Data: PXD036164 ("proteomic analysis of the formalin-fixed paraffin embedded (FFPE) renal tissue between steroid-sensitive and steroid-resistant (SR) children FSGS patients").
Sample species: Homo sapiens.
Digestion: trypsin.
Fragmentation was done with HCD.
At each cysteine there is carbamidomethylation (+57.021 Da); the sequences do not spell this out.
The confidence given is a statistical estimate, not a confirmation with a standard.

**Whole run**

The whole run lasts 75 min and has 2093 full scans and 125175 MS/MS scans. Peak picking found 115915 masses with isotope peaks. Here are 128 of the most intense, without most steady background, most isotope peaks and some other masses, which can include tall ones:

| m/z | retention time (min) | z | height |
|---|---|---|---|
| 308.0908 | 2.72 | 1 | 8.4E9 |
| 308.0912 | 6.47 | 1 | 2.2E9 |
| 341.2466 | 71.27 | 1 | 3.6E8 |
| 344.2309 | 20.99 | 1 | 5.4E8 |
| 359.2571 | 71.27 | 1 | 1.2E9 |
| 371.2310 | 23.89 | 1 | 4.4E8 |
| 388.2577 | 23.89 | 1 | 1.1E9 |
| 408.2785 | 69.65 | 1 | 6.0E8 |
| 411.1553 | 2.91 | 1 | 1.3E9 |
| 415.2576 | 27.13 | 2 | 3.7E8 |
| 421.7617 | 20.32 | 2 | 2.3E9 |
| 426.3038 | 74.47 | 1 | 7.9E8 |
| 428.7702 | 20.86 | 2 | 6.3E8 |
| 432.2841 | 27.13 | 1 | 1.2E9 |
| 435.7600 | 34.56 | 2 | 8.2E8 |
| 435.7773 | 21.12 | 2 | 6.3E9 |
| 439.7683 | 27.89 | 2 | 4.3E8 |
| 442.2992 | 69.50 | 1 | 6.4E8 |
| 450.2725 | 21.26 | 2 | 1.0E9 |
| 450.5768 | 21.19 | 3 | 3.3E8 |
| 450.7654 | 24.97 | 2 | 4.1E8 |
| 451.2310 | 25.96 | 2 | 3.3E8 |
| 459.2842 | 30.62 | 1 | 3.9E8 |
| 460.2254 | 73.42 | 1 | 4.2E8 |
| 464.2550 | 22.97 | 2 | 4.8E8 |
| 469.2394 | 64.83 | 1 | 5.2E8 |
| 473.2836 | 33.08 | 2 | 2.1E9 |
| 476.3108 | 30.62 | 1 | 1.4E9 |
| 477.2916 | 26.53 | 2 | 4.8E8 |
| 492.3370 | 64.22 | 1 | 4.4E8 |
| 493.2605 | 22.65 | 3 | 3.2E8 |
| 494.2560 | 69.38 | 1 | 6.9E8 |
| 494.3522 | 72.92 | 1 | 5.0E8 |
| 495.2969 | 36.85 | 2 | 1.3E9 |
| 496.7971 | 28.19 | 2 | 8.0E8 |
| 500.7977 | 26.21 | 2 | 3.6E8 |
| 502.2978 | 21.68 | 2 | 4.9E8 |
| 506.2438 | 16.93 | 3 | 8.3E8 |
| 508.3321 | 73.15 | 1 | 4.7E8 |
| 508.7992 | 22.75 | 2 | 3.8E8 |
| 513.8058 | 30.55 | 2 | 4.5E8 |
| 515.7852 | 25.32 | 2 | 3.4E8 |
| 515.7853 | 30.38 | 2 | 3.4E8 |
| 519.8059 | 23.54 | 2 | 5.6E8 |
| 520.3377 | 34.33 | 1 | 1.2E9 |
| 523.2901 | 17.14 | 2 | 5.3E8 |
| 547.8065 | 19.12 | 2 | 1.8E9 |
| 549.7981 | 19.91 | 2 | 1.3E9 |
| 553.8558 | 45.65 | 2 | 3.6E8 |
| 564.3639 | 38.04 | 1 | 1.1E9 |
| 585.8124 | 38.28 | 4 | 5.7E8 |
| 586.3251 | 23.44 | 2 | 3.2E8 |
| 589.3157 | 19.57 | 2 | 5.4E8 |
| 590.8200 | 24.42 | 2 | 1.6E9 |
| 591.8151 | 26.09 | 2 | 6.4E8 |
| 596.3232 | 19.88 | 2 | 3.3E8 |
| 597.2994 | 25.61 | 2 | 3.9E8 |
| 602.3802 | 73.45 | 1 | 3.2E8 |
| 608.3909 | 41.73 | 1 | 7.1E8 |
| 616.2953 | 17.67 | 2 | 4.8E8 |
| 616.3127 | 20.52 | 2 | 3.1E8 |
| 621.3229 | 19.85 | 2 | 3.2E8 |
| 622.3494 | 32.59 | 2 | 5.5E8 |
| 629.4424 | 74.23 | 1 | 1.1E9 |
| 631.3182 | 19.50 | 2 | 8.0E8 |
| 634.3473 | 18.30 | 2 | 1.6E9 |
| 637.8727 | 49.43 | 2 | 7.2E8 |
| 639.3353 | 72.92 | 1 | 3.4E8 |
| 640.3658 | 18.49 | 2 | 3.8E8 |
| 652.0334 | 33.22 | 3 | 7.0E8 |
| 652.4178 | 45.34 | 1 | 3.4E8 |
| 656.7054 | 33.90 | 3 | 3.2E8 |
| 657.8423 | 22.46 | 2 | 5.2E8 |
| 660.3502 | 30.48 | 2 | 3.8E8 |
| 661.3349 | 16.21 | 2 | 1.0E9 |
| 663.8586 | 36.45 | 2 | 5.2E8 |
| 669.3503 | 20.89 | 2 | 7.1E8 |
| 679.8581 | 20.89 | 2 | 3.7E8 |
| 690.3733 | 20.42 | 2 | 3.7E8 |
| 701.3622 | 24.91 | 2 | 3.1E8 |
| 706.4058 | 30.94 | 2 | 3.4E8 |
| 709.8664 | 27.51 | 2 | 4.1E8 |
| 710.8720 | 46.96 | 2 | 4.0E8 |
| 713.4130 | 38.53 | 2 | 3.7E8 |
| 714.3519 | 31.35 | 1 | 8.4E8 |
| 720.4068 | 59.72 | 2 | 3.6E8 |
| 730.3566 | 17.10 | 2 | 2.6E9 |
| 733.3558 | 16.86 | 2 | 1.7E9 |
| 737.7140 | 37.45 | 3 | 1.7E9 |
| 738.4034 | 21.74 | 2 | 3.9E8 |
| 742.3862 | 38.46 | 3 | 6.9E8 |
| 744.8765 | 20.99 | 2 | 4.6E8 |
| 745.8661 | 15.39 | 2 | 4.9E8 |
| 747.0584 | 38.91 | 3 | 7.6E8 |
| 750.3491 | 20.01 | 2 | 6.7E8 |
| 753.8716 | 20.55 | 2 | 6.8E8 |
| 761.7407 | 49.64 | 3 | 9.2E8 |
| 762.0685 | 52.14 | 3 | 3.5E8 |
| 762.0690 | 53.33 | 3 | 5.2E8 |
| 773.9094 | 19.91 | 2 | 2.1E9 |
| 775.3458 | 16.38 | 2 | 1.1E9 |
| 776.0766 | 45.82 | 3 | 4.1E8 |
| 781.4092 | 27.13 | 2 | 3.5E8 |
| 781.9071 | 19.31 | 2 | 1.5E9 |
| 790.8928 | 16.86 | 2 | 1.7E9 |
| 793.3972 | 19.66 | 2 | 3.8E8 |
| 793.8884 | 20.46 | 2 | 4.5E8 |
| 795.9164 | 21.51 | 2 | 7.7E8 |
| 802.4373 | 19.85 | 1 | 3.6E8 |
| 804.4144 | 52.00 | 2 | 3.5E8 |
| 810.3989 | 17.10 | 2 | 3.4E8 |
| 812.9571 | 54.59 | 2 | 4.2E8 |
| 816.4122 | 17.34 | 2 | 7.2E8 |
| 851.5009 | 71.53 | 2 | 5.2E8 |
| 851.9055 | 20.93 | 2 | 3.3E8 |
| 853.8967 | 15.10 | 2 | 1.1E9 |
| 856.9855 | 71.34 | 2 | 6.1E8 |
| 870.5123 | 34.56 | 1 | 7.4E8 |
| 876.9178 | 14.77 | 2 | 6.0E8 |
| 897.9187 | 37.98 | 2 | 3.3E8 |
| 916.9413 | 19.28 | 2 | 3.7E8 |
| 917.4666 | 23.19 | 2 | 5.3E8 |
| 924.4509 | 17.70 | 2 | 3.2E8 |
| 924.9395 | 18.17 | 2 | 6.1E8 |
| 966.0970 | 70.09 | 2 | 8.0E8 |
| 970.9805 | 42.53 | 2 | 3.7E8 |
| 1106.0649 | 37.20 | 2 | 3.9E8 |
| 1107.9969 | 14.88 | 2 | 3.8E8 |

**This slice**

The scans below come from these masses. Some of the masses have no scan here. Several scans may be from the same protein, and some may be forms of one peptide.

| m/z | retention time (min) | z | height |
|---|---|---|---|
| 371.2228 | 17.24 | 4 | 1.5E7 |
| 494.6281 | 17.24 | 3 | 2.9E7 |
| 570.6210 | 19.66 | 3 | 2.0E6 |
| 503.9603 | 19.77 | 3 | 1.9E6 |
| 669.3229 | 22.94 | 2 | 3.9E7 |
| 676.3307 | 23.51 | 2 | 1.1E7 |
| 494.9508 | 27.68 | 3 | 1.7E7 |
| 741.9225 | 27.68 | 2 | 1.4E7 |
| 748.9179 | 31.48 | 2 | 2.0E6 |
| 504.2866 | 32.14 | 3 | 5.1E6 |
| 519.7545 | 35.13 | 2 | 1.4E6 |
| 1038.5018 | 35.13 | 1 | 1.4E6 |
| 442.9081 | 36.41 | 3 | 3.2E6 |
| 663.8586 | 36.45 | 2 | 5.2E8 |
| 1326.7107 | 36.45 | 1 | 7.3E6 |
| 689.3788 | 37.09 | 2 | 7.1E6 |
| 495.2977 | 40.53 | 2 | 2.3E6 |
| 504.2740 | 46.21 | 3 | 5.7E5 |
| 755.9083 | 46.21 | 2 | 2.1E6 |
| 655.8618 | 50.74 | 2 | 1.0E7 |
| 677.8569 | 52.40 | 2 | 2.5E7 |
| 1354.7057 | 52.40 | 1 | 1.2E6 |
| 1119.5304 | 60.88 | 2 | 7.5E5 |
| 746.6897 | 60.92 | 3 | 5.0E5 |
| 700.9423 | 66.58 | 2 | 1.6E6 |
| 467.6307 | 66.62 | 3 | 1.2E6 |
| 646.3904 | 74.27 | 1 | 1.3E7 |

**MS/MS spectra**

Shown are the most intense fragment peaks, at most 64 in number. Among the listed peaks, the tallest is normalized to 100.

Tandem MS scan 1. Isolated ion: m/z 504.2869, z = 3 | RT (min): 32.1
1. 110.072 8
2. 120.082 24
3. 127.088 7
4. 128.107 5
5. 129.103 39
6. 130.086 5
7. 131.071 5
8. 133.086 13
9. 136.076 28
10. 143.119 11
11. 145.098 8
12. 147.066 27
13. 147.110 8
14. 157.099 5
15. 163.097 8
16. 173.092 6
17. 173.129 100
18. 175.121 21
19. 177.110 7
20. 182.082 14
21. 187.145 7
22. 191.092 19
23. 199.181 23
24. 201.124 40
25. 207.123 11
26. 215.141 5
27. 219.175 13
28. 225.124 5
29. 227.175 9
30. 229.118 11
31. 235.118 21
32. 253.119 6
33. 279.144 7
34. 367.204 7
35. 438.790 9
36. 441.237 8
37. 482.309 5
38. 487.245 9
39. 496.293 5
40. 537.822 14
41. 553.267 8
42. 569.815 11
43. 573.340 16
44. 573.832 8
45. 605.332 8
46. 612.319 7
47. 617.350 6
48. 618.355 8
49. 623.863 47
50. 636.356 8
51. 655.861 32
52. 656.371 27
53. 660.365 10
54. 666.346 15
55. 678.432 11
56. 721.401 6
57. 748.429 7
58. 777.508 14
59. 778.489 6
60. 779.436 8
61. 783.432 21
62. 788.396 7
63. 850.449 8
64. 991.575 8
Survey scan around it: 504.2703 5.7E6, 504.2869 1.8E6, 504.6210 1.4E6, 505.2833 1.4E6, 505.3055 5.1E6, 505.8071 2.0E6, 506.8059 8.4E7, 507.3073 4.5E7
Fragment matches: 175.121 [y1 +R], 678.432 [y5], 777.508 [y6 +V], 438.790 [y7^2 +V], 991.575 [y8 +D], 496.293 [y8^2], 569.815 [y9^2 +M(+15.99)], 605.332 [y10^2 +A], 655.861 [y11^2 +T], 201.124 [b2 +TV], 537.822 [y9-CH4SO^2], 573.340 [y10-CH4SO^2], 623.863 [y11-CH4SO^2], 173.129 [a2], 136.076 [Imm-Y]
Interpretation: TVTAM(+15.99)DVVYALK(+28.03)R
Estimated probability: 85%
Protein: Histone H4 (H4C1, P62805)

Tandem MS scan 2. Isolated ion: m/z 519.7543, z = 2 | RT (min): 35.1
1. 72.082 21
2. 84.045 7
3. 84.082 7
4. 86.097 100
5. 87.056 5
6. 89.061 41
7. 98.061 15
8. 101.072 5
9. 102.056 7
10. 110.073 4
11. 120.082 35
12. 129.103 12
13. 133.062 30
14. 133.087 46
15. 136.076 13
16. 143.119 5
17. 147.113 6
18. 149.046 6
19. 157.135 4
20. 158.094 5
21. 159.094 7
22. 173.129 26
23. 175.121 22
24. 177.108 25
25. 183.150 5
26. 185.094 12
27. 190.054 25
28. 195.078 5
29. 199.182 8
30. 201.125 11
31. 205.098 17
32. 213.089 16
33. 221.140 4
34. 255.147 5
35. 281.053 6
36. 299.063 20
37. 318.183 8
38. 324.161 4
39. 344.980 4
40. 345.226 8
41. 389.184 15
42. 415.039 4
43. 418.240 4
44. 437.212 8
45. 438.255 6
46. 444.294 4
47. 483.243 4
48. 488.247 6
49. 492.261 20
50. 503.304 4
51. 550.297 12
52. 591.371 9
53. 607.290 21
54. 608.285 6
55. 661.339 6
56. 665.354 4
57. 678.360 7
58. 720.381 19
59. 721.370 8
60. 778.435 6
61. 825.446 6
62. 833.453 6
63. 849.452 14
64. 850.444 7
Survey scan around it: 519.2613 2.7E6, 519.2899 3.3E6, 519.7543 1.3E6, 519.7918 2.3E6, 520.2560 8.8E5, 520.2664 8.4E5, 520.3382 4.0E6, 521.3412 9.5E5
Fragment matches: 175.121 [y1 +R], 345.226 [y3 +GL], 444.294 [y4 +V], 591.371 [y5 +F], 849.452 [y7 +EE], 190.054 [b1 +(+42.01)-M(+15.99)], 158.094 [y1-NH3], 72.082 [Imm-V], 84.045 [Imm-E-H2O], 86.097 [Imm-L/I], 102.056 [Imm-E], 120.082 [Imm-F]
Interpretation: (+42.01)-M(+15.99)EEFVGLR
Estimated probability: 99%
Protein: Chloride channel protein ClC-Kb (CLCNKB, P51801)
Probable co-eluting peptide: GFLIDGYPR/2 at m/z 519.28, with 205.098 [b2], 318.183 [b3], 492.261 [y4], 607.290 [y5], 833.453 [y7]

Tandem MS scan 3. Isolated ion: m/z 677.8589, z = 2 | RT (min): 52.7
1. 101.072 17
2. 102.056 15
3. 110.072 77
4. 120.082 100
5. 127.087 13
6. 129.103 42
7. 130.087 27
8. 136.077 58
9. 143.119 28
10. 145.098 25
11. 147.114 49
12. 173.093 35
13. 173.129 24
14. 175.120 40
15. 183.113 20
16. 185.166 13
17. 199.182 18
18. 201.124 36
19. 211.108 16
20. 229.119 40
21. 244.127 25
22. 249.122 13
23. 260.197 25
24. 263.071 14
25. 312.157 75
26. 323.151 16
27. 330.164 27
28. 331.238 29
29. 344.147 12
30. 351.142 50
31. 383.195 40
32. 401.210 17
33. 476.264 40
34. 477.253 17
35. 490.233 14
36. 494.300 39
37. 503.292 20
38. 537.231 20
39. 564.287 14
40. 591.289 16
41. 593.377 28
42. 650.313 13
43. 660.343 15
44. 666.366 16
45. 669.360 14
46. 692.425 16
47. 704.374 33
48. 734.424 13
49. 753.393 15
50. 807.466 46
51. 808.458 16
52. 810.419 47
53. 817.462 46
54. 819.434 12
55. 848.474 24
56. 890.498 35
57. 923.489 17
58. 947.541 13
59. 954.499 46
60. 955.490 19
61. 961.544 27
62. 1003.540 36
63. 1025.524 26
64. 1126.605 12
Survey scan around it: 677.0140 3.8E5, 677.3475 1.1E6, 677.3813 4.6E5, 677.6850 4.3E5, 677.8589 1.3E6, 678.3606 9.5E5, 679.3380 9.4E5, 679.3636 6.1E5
Fragment matches: 147.114 [y1 +K], 260.197 [y2 +L], 331.238 [y3 +A], 494.300 [y4 +Y], 593.377 [y5 +V], 692.425 [y6 +V], 807.466 [y7 +D], 954.499 [y8 +M(+15.99)], 1025.524 [y9 +A], 229.119 [b2 +(+27.99)-TV], 330.164 [b3 +T], 401.210 [b4 +A], 129.103 [y1-H2O], 130.087 [y1-NH3], 890.498 [y8-CH4SO], 961.544 [y9-CH4SO], 211.108 [b2-H2O], 312.157 [b3-H2O], 383.195 [b4-H2O], 102.056 [a1], 201.124 [a2], 136.077 [Imm-Y]
Interpretation: (+27.99)-TVTAM(+15.99)DVVYALK
Estimated probability: 90%
Protein: Histone H4 (H4C1, P62805)

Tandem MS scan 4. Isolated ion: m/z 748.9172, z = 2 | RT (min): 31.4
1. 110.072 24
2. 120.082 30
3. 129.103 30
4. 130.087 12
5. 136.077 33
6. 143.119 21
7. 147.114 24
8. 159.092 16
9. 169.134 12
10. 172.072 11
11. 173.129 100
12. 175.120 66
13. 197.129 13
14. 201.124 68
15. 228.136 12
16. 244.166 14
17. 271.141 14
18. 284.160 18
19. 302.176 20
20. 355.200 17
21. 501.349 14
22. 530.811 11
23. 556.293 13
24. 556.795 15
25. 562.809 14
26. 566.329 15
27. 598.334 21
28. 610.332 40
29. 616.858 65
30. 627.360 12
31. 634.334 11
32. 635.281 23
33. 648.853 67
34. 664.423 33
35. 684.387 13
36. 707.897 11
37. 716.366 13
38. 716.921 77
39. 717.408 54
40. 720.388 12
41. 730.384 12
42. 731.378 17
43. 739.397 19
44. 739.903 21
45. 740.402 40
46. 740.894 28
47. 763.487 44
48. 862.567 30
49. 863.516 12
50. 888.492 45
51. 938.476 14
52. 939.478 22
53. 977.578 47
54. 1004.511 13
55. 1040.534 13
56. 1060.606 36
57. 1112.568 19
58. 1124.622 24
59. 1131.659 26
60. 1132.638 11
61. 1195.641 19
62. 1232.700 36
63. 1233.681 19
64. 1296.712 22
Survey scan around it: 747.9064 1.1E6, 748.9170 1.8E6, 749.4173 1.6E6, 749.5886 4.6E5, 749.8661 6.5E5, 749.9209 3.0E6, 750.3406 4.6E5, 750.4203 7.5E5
Against scan 1, the neutral mass is about 14.02 Da lighter. Recurring here: scan 1's b2 and y1. Moved by the same mass, divided by the ion's charge: that scan's y5 to 664.423, y6 to 763.487, y8 to 977.578, y9^2 to 562.809, y10^2 to 598.334.
Fragment matches: 175.120 [y1 +R], 501.349 [y4 +ALK(+14.02)], 664.423 [y5 +Y], 763.487 [y6 +V], 862.567 [y7 +V], 977.578 [y8 +D], 1124.622 [y9 +M(+15.99)], 562.809 [y9^2], 1195.641 [y10 +A], 598.334 [y10^2], 1296.712 [y11 +T], 648.853 [y11^2], 201.124 [b2 +TV], 302.176 [b3 +T], 635.281 [b6 +AM(+15.99)D], 530.811 [y9-CH4SO^2], 1131.659 [y10-CH4SO], 566.329 [y10-CH4SO^2], 1232.700 [y11-CH4SO], 616.858 [y11-CH4SO^2], 284.160 [b3-H2O], 355.200 [b4-H2O], 173.129 [a2], 716.921 [parent-CH4SO^2], 739.903 [parent-H2O^2], 740.402 [parent-NH3^2], 136.077 [Imm-Y]
Interpretation: TVTAM(+15.99)DVVYALK(+14.02)R
Estimated probability: 85%
Protein: Histone H4 (H4C1, P62805)

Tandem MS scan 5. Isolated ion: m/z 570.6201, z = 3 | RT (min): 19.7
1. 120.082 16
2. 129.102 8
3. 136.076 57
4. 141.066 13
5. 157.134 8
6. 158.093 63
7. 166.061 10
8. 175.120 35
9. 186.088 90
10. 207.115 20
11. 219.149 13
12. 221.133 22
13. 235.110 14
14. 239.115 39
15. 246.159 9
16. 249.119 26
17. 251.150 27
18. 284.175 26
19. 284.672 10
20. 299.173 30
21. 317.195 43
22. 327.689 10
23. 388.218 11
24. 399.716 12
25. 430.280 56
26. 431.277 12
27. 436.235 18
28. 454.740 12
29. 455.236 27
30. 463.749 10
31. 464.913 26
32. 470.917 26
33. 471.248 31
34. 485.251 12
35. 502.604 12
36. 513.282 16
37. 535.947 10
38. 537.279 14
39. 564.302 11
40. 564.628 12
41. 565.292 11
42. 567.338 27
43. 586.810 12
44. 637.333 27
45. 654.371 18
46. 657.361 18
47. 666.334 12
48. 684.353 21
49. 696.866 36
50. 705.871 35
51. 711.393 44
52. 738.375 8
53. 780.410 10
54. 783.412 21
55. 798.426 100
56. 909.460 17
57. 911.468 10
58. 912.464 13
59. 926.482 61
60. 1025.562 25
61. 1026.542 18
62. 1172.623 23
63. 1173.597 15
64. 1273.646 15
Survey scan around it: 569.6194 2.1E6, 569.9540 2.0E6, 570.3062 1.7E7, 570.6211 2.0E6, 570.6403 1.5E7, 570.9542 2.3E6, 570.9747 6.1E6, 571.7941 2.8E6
Fragment matches: none made
Interpretation: no confident match

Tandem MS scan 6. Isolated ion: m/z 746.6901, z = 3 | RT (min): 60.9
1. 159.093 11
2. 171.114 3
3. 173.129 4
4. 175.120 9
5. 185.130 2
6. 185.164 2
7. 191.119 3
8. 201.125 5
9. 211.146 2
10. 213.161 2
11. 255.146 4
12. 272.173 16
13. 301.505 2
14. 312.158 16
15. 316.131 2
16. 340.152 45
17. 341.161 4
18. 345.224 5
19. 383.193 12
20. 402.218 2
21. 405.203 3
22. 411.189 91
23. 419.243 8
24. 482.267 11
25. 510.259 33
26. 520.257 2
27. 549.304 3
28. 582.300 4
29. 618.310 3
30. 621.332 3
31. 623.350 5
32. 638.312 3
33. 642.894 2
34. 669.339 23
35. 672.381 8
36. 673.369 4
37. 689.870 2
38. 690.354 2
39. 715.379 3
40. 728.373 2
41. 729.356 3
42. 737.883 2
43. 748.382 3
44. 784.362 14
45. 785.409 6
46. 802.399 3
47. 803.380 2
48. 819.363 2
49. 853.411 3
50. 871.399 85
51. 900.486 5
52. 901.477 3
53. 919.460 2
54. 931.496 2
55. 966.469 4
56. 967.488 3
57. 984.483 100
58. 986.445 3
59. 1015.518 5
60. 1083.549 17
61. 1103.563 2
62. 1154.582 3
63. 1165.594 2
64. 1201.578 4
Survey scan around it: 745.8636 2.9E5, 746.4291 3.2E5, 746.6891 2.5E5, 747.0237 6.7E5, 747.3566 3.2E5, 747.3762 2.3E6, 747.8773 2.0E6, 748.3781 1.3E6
Fragment matches: 175.120 [y1 +R], 345.224 [y3 +GL], 672.381 [y6 +NNV], 900.486 [y8 +DI], 1015.518 [y9 +D], 803.380 [b7], 191.119 [a2], 159.093 [Imm-W]
Interpretation: AFWETPASM(+15.99)WDDINNVGLR
Estimated probability: 90%
Protein: Dehydrogenase/reductase SDR family member 1 (DHRS1, Q96LJ7)

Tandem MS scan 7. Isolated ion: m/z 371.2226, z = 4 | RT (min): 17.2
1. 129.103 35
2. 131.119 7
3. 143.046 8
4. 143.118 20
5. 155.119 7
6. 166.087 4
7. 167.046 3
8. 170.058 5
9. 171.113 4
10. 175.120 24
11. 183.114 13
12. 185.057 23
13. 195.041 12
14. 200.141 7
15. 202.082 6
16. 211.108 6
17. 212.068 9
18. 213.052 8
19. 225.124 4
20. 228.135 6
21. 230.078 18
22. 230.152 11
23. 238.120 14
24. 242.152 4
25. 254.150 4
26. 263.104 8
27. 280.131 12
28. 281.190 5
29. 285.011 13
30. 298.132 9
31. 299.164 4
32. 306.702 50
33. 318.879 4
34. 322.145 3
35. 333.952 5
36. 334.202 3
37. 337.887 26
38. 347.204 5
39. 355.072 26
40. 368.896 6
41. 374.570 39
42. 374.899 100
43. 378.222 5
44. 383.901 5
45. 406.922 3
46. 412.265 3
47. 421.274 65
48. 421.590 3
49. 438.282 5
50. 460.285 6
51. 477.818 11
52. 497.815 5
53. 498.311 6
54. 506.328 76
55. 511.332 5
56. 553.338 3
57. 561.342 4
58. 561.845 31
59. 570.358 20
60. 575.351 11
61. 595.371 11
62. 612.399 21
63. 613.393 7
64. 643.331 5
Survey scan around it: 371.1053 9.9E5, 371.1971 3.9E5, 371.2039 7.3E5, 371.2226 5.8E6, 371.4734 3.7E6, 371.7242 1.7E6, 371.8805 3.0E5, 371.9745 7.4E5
Fragment matches: 175.120 [y1 +R], 612.399 [y5], 306.702 [y5^2], 421.274 [y7^2 +TK], 477.818 [y8^2 +I], 318.879 [y8^3], 506.328 [y9^2 +G], 337.887 [y9^3], 570.358 [y10^2 +Q], 230.078 [b2 +DN], 595.371 [y5-NH3], 412.265 [y7-H2O^2], 497.815 [y9-NH3^2], 561.845 [y10-NH3^2], 212.068 [b2-H2O], 213.052 [b2-NH3], 202.082 [a2], 143.118 [int(GI-CO)], 171.113 [int(GI)], 200.141 [int(NI-CO)], 228.135 [int(NI)], 230.152 [int(TK)], 242.152 [int(IQ)], 438.282 [int(PAIR)]
Interpretation: DNIQGITKPAIRR
Estimated probability: 99%
Protein: Histone H4 (H4C1, P62805)

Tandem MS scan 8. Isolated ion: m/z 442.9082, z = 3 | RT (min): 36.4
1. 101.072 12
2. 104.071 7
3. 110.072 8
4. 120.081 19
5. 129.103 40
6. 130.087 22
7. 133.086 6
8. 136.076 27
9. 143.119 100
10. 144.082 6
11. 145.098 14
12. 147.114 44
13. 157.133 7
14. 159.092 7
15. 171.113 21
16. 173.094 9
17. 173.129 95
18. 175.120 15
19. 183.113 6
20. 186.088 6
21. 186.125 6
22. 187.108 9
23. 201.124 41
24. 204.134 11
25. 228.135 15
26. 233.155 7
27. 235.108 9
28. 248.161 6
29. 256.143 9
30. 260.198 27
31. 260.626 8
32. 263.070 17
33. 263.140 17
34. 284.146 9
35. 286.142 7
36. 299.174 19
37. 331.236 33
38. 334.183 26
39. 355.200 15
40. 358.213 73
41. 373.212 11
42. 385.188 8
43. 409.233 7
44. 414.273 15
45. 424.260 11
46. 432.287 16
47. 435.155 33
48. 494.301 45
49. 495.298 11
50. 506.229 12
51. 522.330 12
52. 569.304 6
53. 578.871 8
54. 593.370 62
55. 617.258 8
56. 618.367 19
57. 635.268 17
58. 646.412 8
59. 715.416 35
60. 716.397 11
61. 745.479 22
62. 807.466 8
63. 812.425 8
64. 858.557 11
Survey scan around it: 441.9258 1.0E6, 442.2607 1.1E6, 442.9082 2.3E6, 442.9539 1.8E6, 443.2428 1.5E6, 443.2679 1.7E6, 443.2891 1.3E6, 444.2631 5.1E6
Relative to scan 3, the neutral mass is about 28.00 Da lighter. Shared peaks include scan 3's y1, y2, y3, y4, y5 and y7. Shifted by that mass: scan 3's b2 to 201.124, b4 to 373.212.
Fragment matches: 147.114 [y1 +K], 260.198 [y2 +L], 331.236 [y3 +A], 494.301 [y4 +Y], 593.370 [y5 +V], 807.466 [y7 +DV], 201.124 [b2 +TV], 373.212 [b4 +TA], 635.268 [b6 +M(+15.99)D], 129.103 [y1-H2O], 130.087 [y1-NH3], 183.113 [b2-H2O], 355.200 [b4-H2O], 617.258 [b6-H2O], 173.129 [a2], 435.155 [int(TAM(+15.99)D)], 136.076 [Imm-Y]
Interpretation: TVTAM(+15.99)DVVYALK
Estimated probability: 99%
Protein: Histone H4 (H4C1, P62805)

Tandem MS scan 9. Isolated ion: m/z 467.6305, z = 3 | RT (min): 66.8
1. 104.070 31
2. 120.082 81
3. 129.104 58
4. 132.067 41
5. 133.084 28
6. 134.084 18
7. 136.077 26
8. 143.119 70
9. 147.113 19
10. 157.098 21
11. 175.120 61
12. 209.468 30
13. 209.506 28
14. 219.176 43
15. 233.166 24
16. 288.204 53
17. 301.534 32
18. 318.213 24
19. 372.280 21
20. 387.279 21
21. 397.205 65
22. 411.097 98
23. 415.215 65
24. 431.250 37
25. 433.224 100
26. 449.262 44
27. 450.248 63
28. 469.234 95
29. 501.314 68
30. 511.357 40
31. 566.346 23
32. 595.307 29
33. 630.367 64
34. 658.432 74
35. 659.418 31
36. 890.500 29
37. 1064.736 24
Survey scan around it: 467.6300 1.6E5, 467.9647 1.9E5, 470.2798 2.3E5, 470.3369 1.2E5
Fragment matches: 175.120 [y1 +R], 288.204 [y2 +I], 387.279 [y3 +V], 501.314 [y4 +N], 630.367 [y5 +E], 890.500 [y7 +FL], 566.346 [y9^2 +K(+14.02)V], 157.098 [b2 +GV], 511.357 [b5 +LK(+14.02)V], 658.432 [b6 +F], 129.104 [a2], 120.082 [Imm-F]
Interpretation: GVLK(+14.02)VFLENVIR
Estimated probability: 85%
Protein: Histone H4 (H4C1, P62805)

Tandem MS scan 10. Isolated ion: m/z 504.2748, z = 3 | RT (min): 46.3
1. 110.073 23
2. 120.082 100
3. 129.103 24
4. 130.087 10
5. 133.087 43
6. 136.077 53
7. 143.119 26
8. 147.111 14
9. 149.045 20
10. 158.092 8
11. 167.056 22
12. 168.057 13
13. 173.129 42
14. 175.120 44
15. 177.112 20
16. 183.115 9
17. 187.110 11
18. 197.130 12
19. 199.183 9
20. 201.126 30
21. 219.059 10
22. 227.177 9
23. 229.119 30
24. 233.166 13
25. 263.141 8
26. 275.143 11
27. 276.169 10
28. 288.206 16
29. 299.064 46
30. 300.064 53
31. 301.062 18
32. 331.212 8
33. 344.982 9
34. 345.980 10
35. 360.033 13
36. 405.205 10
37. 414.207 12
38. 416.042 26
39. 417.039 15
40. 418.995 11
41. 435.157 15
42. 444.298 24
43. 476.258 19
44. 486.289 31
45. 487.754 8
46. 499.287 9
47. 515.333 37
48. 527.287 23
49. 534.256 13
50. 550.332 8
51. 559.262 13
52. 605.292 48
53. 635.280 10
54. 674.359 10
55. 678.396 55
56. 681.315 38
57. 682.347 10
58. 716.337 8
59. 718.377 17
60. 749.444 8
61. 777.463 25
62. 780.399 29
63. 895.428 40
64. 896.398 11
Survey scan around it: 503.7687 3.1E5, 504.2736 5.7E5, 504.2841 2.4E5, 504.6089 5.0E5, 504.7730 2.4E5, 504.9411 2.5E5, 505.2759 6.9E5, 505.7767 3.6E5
Relative to scan 4, the neutral mass is about 13.98 Da heavier. Recurring here: scan 4's b2, b6 and y1. Moved by the same mass: scan 4's y4 to 515.333, y5 to 678.396, y6 to 777.463.
Fragment matches: 175.120 [y1 +R], 331.212 [y2 +K(+27.99)], 444.298 [y3 +L], 515.333 [y4 +A], 678.396 [y5 +Y], 777.463 [y6 +V], 201.126 [b2 +TV], 635.280 [b6], 158.092 [y1-NH3], 183.115 [b2-H2O], 716.337 [b7-H2O], 173.129 [a2], 435.157 [int(TAM(+15.99)D)], 136.077 [Imm-Y]
Interpretation: TVTAM(+15.99)DVVYALK(+27.99)R
Estimated probability: 90%
Protein: Histone H4 (H4C1, P62805)

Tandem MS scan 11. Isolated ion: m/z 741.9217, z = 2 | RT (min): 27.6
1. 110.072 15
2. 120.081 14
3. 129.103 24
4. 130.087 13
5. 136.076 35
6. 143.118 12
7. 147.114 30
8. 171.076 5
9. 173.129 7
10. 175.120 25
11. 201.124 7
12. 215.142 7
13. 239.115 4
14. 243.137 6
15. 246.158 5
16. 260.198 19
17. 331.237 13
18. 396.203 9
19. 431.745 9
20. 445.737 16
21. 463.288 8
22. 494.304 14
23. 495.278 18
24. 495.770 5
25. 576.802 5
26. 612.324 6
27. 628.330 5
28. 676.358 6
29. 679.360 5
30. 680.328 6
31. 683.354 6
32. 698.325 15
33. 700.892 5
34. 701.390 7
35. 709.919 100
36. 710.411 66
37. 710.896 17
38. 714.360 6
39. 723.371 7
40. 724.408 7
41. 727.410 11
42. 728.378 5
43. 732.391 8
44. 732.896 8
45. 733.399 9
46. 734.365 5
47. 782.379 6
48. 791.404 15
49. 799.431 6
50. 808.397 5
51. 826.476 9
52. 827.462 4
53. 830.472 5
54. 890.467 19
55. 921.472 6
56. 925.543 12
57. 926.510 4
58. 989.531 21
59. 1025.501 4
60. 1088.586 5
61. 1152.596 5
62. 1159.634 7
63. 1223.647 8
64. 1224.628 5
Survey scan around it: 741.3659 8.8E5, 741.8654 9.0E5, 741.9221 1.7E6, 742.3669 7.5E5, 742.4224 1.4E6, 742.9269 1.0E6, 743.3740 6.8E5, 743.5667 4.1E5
Compared with scan 8, this peptide measures about 156.13 Da heavier. Shared peaks include scan 8's y1, y2, y3 and y4. Shifted by that mass: that scan's b6 to 791.404 (b7 here).
Fragment matches: 147.114 [y1 +K], 260.198 [y2 +L], 331.237 [y3 +A], 494.304 [y4 +Y], 676.358 [b6], 791.404 [b7 +D], 396.203 [b7^2], 890.467 [b8 +V], 445.737 [b8^2], 989.531 [b9 +V], 495.278 [b9^2], 1152.596 [b10 +Y], 576.802 [b10^2], 1223.647 [b11 +A], 612.324 [b11^2], 129.103 [y1-H2O], 130.087 [y1-NH3], 826.476 [b8-CH4SO], 925.543 [b9-CH4SO], 1159.634 [b11-CH4SO], 709.919 [parent-CH4SO^2], 732.896 [parent-H2O^2], 733.399 [parent-NH3^2], 136.076 [Imm-Y]
Interpretation: (+28.03)-KTVTAM(+15.99)DVVYALK
Estimated probability: 85%
Protein: Histone H4 (H4C1, P62805)

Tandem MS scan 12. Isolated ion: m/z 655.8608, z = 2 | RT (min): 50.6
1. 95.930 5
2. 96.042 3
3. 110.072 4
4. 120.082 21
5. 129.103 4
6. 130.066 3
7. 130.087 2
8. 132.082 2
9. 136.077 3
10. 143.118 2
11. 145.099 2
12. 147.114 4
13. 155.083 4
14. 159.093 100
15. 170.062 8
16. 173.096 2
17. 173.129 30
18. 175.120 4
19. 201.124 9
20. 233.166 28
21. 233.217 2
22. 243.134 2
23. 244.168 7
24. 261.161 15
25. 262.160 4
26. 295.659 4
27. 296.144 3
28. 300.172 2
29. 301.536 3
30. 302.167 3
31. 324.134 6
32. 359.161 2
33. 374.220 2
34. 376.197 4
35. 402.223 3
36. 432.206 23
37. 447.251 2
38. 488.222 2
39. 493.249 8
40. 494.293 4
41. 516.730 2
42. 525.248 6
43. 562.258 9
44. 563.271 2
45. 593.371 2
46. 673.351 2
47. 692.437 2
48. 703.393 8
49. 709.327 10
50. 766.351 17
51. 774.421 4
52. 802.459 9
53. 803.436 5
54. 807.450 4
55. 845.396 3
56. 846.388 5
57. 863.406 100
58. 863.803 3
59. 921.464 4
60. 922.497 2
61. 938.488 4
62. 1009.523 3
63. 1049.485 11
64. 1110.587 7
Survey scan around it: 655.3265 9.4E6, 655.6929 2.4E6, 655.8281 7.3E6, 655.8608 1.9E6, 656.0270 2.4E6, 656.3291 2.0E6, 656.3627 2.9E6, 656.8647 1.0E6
Against scan 8, the neutral mass is about 16.00 Da lighter. Recurring here: that scan's b2, y1, y4, y5 and y7.
Fragment matches: 147.114 [y1 +K], 494.293 [y4 +YAL], 593.371 [y5 +V], 692.437 [y6 +V], 807.450 [y7 +D], 938.488 [y8 +M], 1009.523 [y9 +A], 1110.587 [y10 +T], 201.124 [b2 +TV], 302.167 [b3 +T], 129.103 [y1-H2O], 130.087 [y1-NH3], 921.464 [y8-NH3], 173.129 [a2], 136.077 [Imm-Y]
Interpretation: TVTAMDVVYALK
Estimated probability: 90%
Protein: Histone H4 (H4C1, P62805)

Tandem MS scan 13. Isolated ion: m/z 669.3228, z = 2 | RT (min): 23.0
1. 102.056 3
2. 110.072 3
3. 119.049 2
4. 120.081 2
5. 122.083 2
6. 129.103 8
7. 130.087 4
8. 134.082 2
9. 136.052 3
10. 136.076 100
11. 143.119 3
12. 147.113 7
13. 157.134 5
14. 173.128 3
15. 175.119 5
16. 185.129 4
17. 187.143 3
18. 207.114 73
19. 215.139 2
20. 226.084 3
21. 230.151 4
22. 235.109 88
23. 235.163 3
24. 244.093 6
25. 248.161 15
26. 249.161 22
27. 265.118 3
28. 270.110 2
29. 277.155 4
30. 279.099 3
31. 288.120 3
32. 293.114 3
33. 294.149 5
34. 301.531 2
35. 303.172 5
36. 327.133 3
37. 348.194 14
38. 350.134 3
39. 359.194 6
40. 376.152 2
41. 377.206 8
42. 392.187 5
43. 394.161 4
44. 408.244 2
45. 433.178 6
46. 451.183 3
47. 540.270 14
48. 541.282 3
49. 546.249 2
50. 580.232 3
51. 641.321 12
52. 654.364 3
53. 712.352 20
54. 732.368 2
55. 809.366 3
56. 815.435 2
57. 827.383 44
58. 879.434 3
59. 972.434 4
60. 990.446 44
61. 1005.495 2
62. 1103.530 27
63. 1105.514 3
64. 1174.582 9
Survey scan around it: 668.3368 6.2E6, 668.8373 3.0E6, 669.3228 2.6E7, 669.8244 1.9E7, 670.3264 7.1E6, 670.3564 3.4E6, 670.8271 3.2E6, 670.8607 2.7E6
Fragment matches: 147.113 [y1 +K], 248.161 [y2 +T], 377.206 [y3 +E], 540.270 [y4 +Y], 641.321 [y5 +T], 712.352 [y6 +A], 827.383 [y7 +D], 990.446 [y8 +Y], 1103.530 [y9 +L], 1174.582 [y10 +A], 235.109 [b2 +YA], 348.194 [b3 +L], 129.103 [y1-H2O], 130.087 [y1-NH3], 230.151 [y2-H2O], 359.194 [y3-H2O], 809.366 [y7-H2O], 972.434 [y8-H2O], 207.114 [a2], 157.134 [int(AL-CO)], 185.129 [int(AL)], 249.161 [int(LY-CO)], 265.118 [int(TY)], 270.110 [int(DAT-H2O)], 277.155 [int(LY)], 279.099 [int(YD)], 288.120 [int(DAT)], 293.114 [int(YE)], 350.134 [int(YDA)], 376.152 [int(TYE-H2O)], 394.161 [int(TYE)], 451.183 [int(YDAT)], 102.056 [Imm-E], 136.076 [Imm-Y]
Interpretation: YALYDATYETK
Estimated probability: 99%
Protein: Cofilin-1 (CFL1, P23528) (or a close relative)

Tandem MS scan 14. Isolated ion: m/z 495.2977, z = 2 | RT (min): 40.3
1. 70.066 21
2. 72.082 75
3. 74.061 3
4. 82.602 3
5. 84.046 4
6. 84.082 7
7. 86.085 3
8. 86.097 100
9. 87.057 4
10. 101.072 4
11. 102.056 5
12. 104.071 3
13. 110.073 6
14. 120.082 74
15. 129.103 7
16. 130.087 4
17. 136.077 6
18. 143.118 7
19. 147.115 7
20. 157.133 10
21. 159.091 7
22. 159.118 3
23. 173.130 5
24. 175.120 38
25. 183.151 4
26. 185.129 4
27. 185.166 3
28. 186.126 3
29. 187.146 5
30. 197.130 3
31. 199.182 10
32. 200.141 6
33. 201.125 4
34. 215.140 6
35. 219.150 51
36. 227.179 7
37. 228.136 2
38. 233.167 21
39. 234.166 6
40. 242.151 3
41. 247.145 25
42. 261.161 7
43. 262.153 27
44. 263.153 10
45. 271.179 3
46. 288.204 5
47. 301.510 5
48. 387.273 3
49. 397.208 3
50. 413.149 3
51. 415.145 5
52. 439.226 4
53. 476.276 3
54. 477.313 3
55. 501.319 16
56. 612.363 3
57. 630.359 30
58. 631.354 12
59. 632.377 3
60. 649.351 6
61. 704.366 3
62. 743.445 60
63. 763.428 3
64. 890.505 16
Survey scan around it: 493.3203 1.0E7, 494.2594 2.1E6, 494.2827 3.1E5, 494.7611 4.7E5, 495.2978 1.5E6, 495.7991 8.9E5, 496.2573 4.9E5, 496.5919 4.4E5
Against scan 9, the neutral mass is about 411.29 Da lighter. Recurring here: scan 9's y1, y2, y3, y4, y5 and y7. Moved by the same mass: scan 9's b6 to 247.145 (b2 here).
Fragment matches: 175.120 [y1 +R], 288.204 [y2 +I], 387.273 [y3 +V], 501.319 [y4 +N], 630.359 [y5 +E], 743.445 [y6 +L], 890.505 [y7 +F], 247.145 [b2 +VF], 271.179 [y2-NH3], 219.150 [a2], 233.167 [int(FL-CO)], 261.161 [int(FL)], 72.082 [Imm-V], 84.046 [Imm-E-H2O], 86.097 [Imm-L/I], 87.057 [Imm-N], 102.056 [Imm-E], 120.082 [Imm-F]
Interpretation: VFLENVIR
Estimated probability: 99%
Protein: Histone H4 (H4C1, P62805)

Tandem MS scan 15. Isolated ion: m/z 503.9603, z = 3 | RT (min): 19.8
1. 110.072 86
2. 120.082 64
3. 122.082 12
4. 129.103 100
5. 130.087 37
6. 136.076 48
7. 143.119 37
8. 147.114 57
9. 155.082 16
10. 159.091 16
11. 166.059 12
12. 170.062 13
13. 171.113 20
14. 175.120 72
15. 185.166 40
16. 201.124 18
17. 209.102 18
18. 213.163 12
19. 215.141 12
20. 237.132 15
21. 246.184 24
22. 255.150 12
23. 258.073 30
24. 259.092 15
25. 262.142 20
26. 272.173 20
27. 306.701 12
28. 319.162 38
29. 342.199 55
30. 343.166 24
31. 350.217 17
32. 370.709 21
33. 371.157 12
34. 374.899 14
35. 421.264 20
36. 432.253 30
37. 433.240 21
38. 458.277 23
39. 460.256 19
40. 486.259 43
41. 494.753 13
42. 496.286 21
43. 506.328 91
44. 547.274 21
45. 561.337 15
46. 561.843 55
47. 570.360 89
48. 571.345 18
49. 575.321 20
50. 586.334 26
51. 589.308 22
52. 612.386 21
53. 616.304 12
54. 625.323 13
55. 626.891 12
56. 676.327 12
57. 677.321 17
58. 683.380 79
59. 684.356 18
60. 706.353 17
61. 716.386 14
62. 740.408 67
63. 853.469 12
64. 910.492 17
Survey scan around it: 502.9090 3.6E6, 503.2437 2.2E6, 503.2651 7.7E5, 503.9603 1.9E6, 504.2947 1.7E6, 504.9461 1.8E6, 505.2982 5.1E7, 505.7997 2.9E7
Relative to scan 7, this peptide measures about 28.00 Da heavier. Recurring here: scan 7's y1, y5, y5^2, y7^2, y9^2 and y10^2. Moved by the same mass: scan 7's b2 to 258.073.
Fragment matches: 175.120 [y1 +R], 612.386 [y5], 306.701 [y5^2], 421.264 [y7^2 +TK], 506.328 [y9^2 +GI], 570.360 [y10^2 +Q], 626.891 [y11^2 +I], 258.073 [b2 +(+27.99)-DN], 371.157 [b3 +I], 561.843 [y10-NH3^2], 343.166 [a3]
Interpretation: (+27.99)-DNIQGITKPAIRR
Estimated probability: 85%
Protein: Histone H4 (H4C1, P62805)

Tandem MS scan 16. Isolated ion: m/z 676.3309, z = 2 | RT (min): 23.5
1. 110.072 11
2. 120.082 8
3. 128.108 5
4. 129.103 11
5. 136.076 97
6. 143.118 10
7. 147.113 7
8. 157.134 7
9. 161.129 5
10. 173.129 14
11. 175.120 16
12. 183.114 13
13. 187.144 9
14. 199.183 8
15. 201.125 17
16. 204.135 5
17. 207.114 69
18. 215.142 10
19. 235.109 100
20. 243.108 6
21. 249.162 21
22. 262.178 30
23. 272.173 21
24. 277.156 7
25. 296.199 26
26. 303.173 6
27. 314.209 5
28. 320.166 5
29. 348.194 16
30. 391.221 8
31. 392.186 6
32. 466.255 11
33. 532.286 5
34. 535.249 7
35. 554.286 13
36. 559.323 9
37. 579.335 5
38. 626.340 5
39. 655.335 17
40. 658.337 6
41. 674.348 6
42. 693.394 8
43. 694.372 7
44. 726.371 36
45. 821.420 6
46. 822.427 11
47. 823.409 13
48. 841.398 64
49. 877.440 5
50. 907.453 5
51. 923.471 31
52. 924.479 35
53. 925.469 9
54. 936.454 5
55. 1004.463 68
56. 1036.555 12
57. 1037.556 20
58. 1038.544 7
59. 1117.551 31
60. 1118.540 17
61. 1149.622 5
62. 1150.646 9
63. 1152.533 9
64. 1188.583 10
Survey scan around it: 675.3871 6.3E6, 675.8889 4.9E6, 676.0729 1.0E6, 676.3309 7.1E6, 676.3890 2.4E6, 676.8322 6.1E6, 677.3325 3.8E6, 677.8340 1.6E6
Compared with scan 13, this peptide measures about 14.02 Da heavier. Recurring here: scan 13's b2 and b3. Moved by the same mass: scan 13's y1 to 161.129, y2 to 262.178, y3 to 391.221, y4 to 554.286, y5 to 655.335.
Fragment matches: 161.129 [y1 +K(+14.02)], 262.178 [y2 +T], 391.221 [y3 +E], 554.286 [y4 +Y], 655.335 [y5 +T], 726.371 [y6 +A], 841.398 [y7 +D], 1004.463 [y8 +Y], 1117.551 [y9 +L], 1188.583 [y10 +A], 235.109 [b2 +YA], 348.194 [b3 +L], 143.118 [y1-H2O], 207.114 [a2], 249.162 [int(LY-CO)], 277.156 [int(LY)], 392.186 [int(LYD)], 136.076 [Imm-Y]
Interpretation: YALYDATYETK(+14.02)
Estimated probability: 80%
Protein: Cofilin-1 (CFL1, P23528) (or a close relative), if the peptide is right

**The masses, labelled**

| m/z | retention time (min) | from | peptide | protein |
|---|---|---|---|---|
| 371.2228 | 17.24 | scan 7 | DNIQGITKPAIRR | H4C1 |
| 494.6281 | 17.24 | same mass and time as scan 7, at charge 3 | DNIQGITKPAIRR | H4C1 |
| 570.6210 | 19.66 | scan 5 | unknown | - |
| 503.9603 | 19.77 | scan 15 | (+27.99)-DNIQGITKPAIRR | H4C1 |
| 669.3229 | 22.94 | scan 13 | YALYDATYETK | CFL1 (or a close relative) |
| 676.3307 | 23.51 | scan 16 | YALYDATYETK(+14.02) (uncertain) | CFL1 (or a close relative), if the peptide is right |
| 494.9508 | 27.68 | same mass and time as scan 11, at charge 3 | (+28.03)-KTVTAM(+15.99)DVVYALK | H4C1 |
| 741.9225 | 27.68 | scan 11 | (+28.03)-KTVTAM(+15.99)DVVYALK | H4C1 |
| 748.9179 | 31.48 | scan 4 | TVTAM(+15.99)DVVYALK(+14.02)R | H4C1 |
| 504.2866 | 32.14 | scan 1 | TVTAM(+15.99)DVVYALK(+28.03)R | H4C1 |
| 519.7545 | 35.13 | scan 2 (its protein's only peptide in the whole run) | (+42.01)-M(+15.99)EEFVGLR | CLCNKB (rests on one peptide) |
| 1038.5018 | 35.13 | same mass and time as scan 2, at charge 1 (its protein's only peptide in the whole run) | (+42.01)-M(+15.99)EEFVGLR | CLCNKB (rests on one peptide) |
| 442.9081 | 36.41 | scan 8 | TVTAM(+15.99)DVVYALK | H4C1 |
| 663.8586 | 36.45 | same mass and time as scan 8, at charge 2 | TVTAM(+15.99)DVVYALK | H4C1 |
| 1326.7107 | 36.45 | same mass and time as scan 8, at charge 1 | TVTAM(+15.99)DVVYALK | H4C1 |
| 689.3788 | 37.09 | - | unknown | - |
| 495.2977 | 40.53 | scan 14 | VFLENVIR | H4C1 |
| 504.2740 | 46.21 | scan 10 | TVTAM(+15.99)DVVYALK(+27.99)R | H4C1 |
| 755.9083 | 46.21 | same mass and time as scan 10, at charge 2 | TVTAM(+15.99)DVVYALK(+27.99)R | H4C1 |
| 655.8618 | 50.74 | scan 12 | TVTAMDVVYALK | H4C1 |
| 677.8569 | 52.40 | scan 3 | (+27.99)-TVTAM(+15.99)DVVYALK | H4C1 |
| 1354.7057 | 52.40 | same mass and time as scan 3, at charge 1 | (+27.99)-TVTAM(+15.99)DVVYALK | H4C1 |
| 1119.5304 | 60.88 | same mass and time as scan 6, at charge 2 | AFWETPASM(+15.99)WDDINNVGLR | DHRS1 |
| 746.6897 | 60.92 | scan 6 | AFWETPASM(+15.99)WDDINNVGLR | DHRS1 |
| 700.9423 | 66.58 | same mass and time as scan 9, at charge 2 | GVLK(+14.02)VFLENVIR | H4C1 |
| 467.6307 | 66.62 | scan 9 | GVLK(+14.02)VFLENVIR | H4C1 |
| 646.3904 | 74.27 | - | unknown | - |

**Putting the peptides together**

- Scans 1, 3, 4, 7, 8, 9, 10, 11, 12, 14 and 15: 6 peptides of Histone H4 (H4C1, P62805). These scans cover residues 25-37, 57-68 and 80-93 of its 103 residues.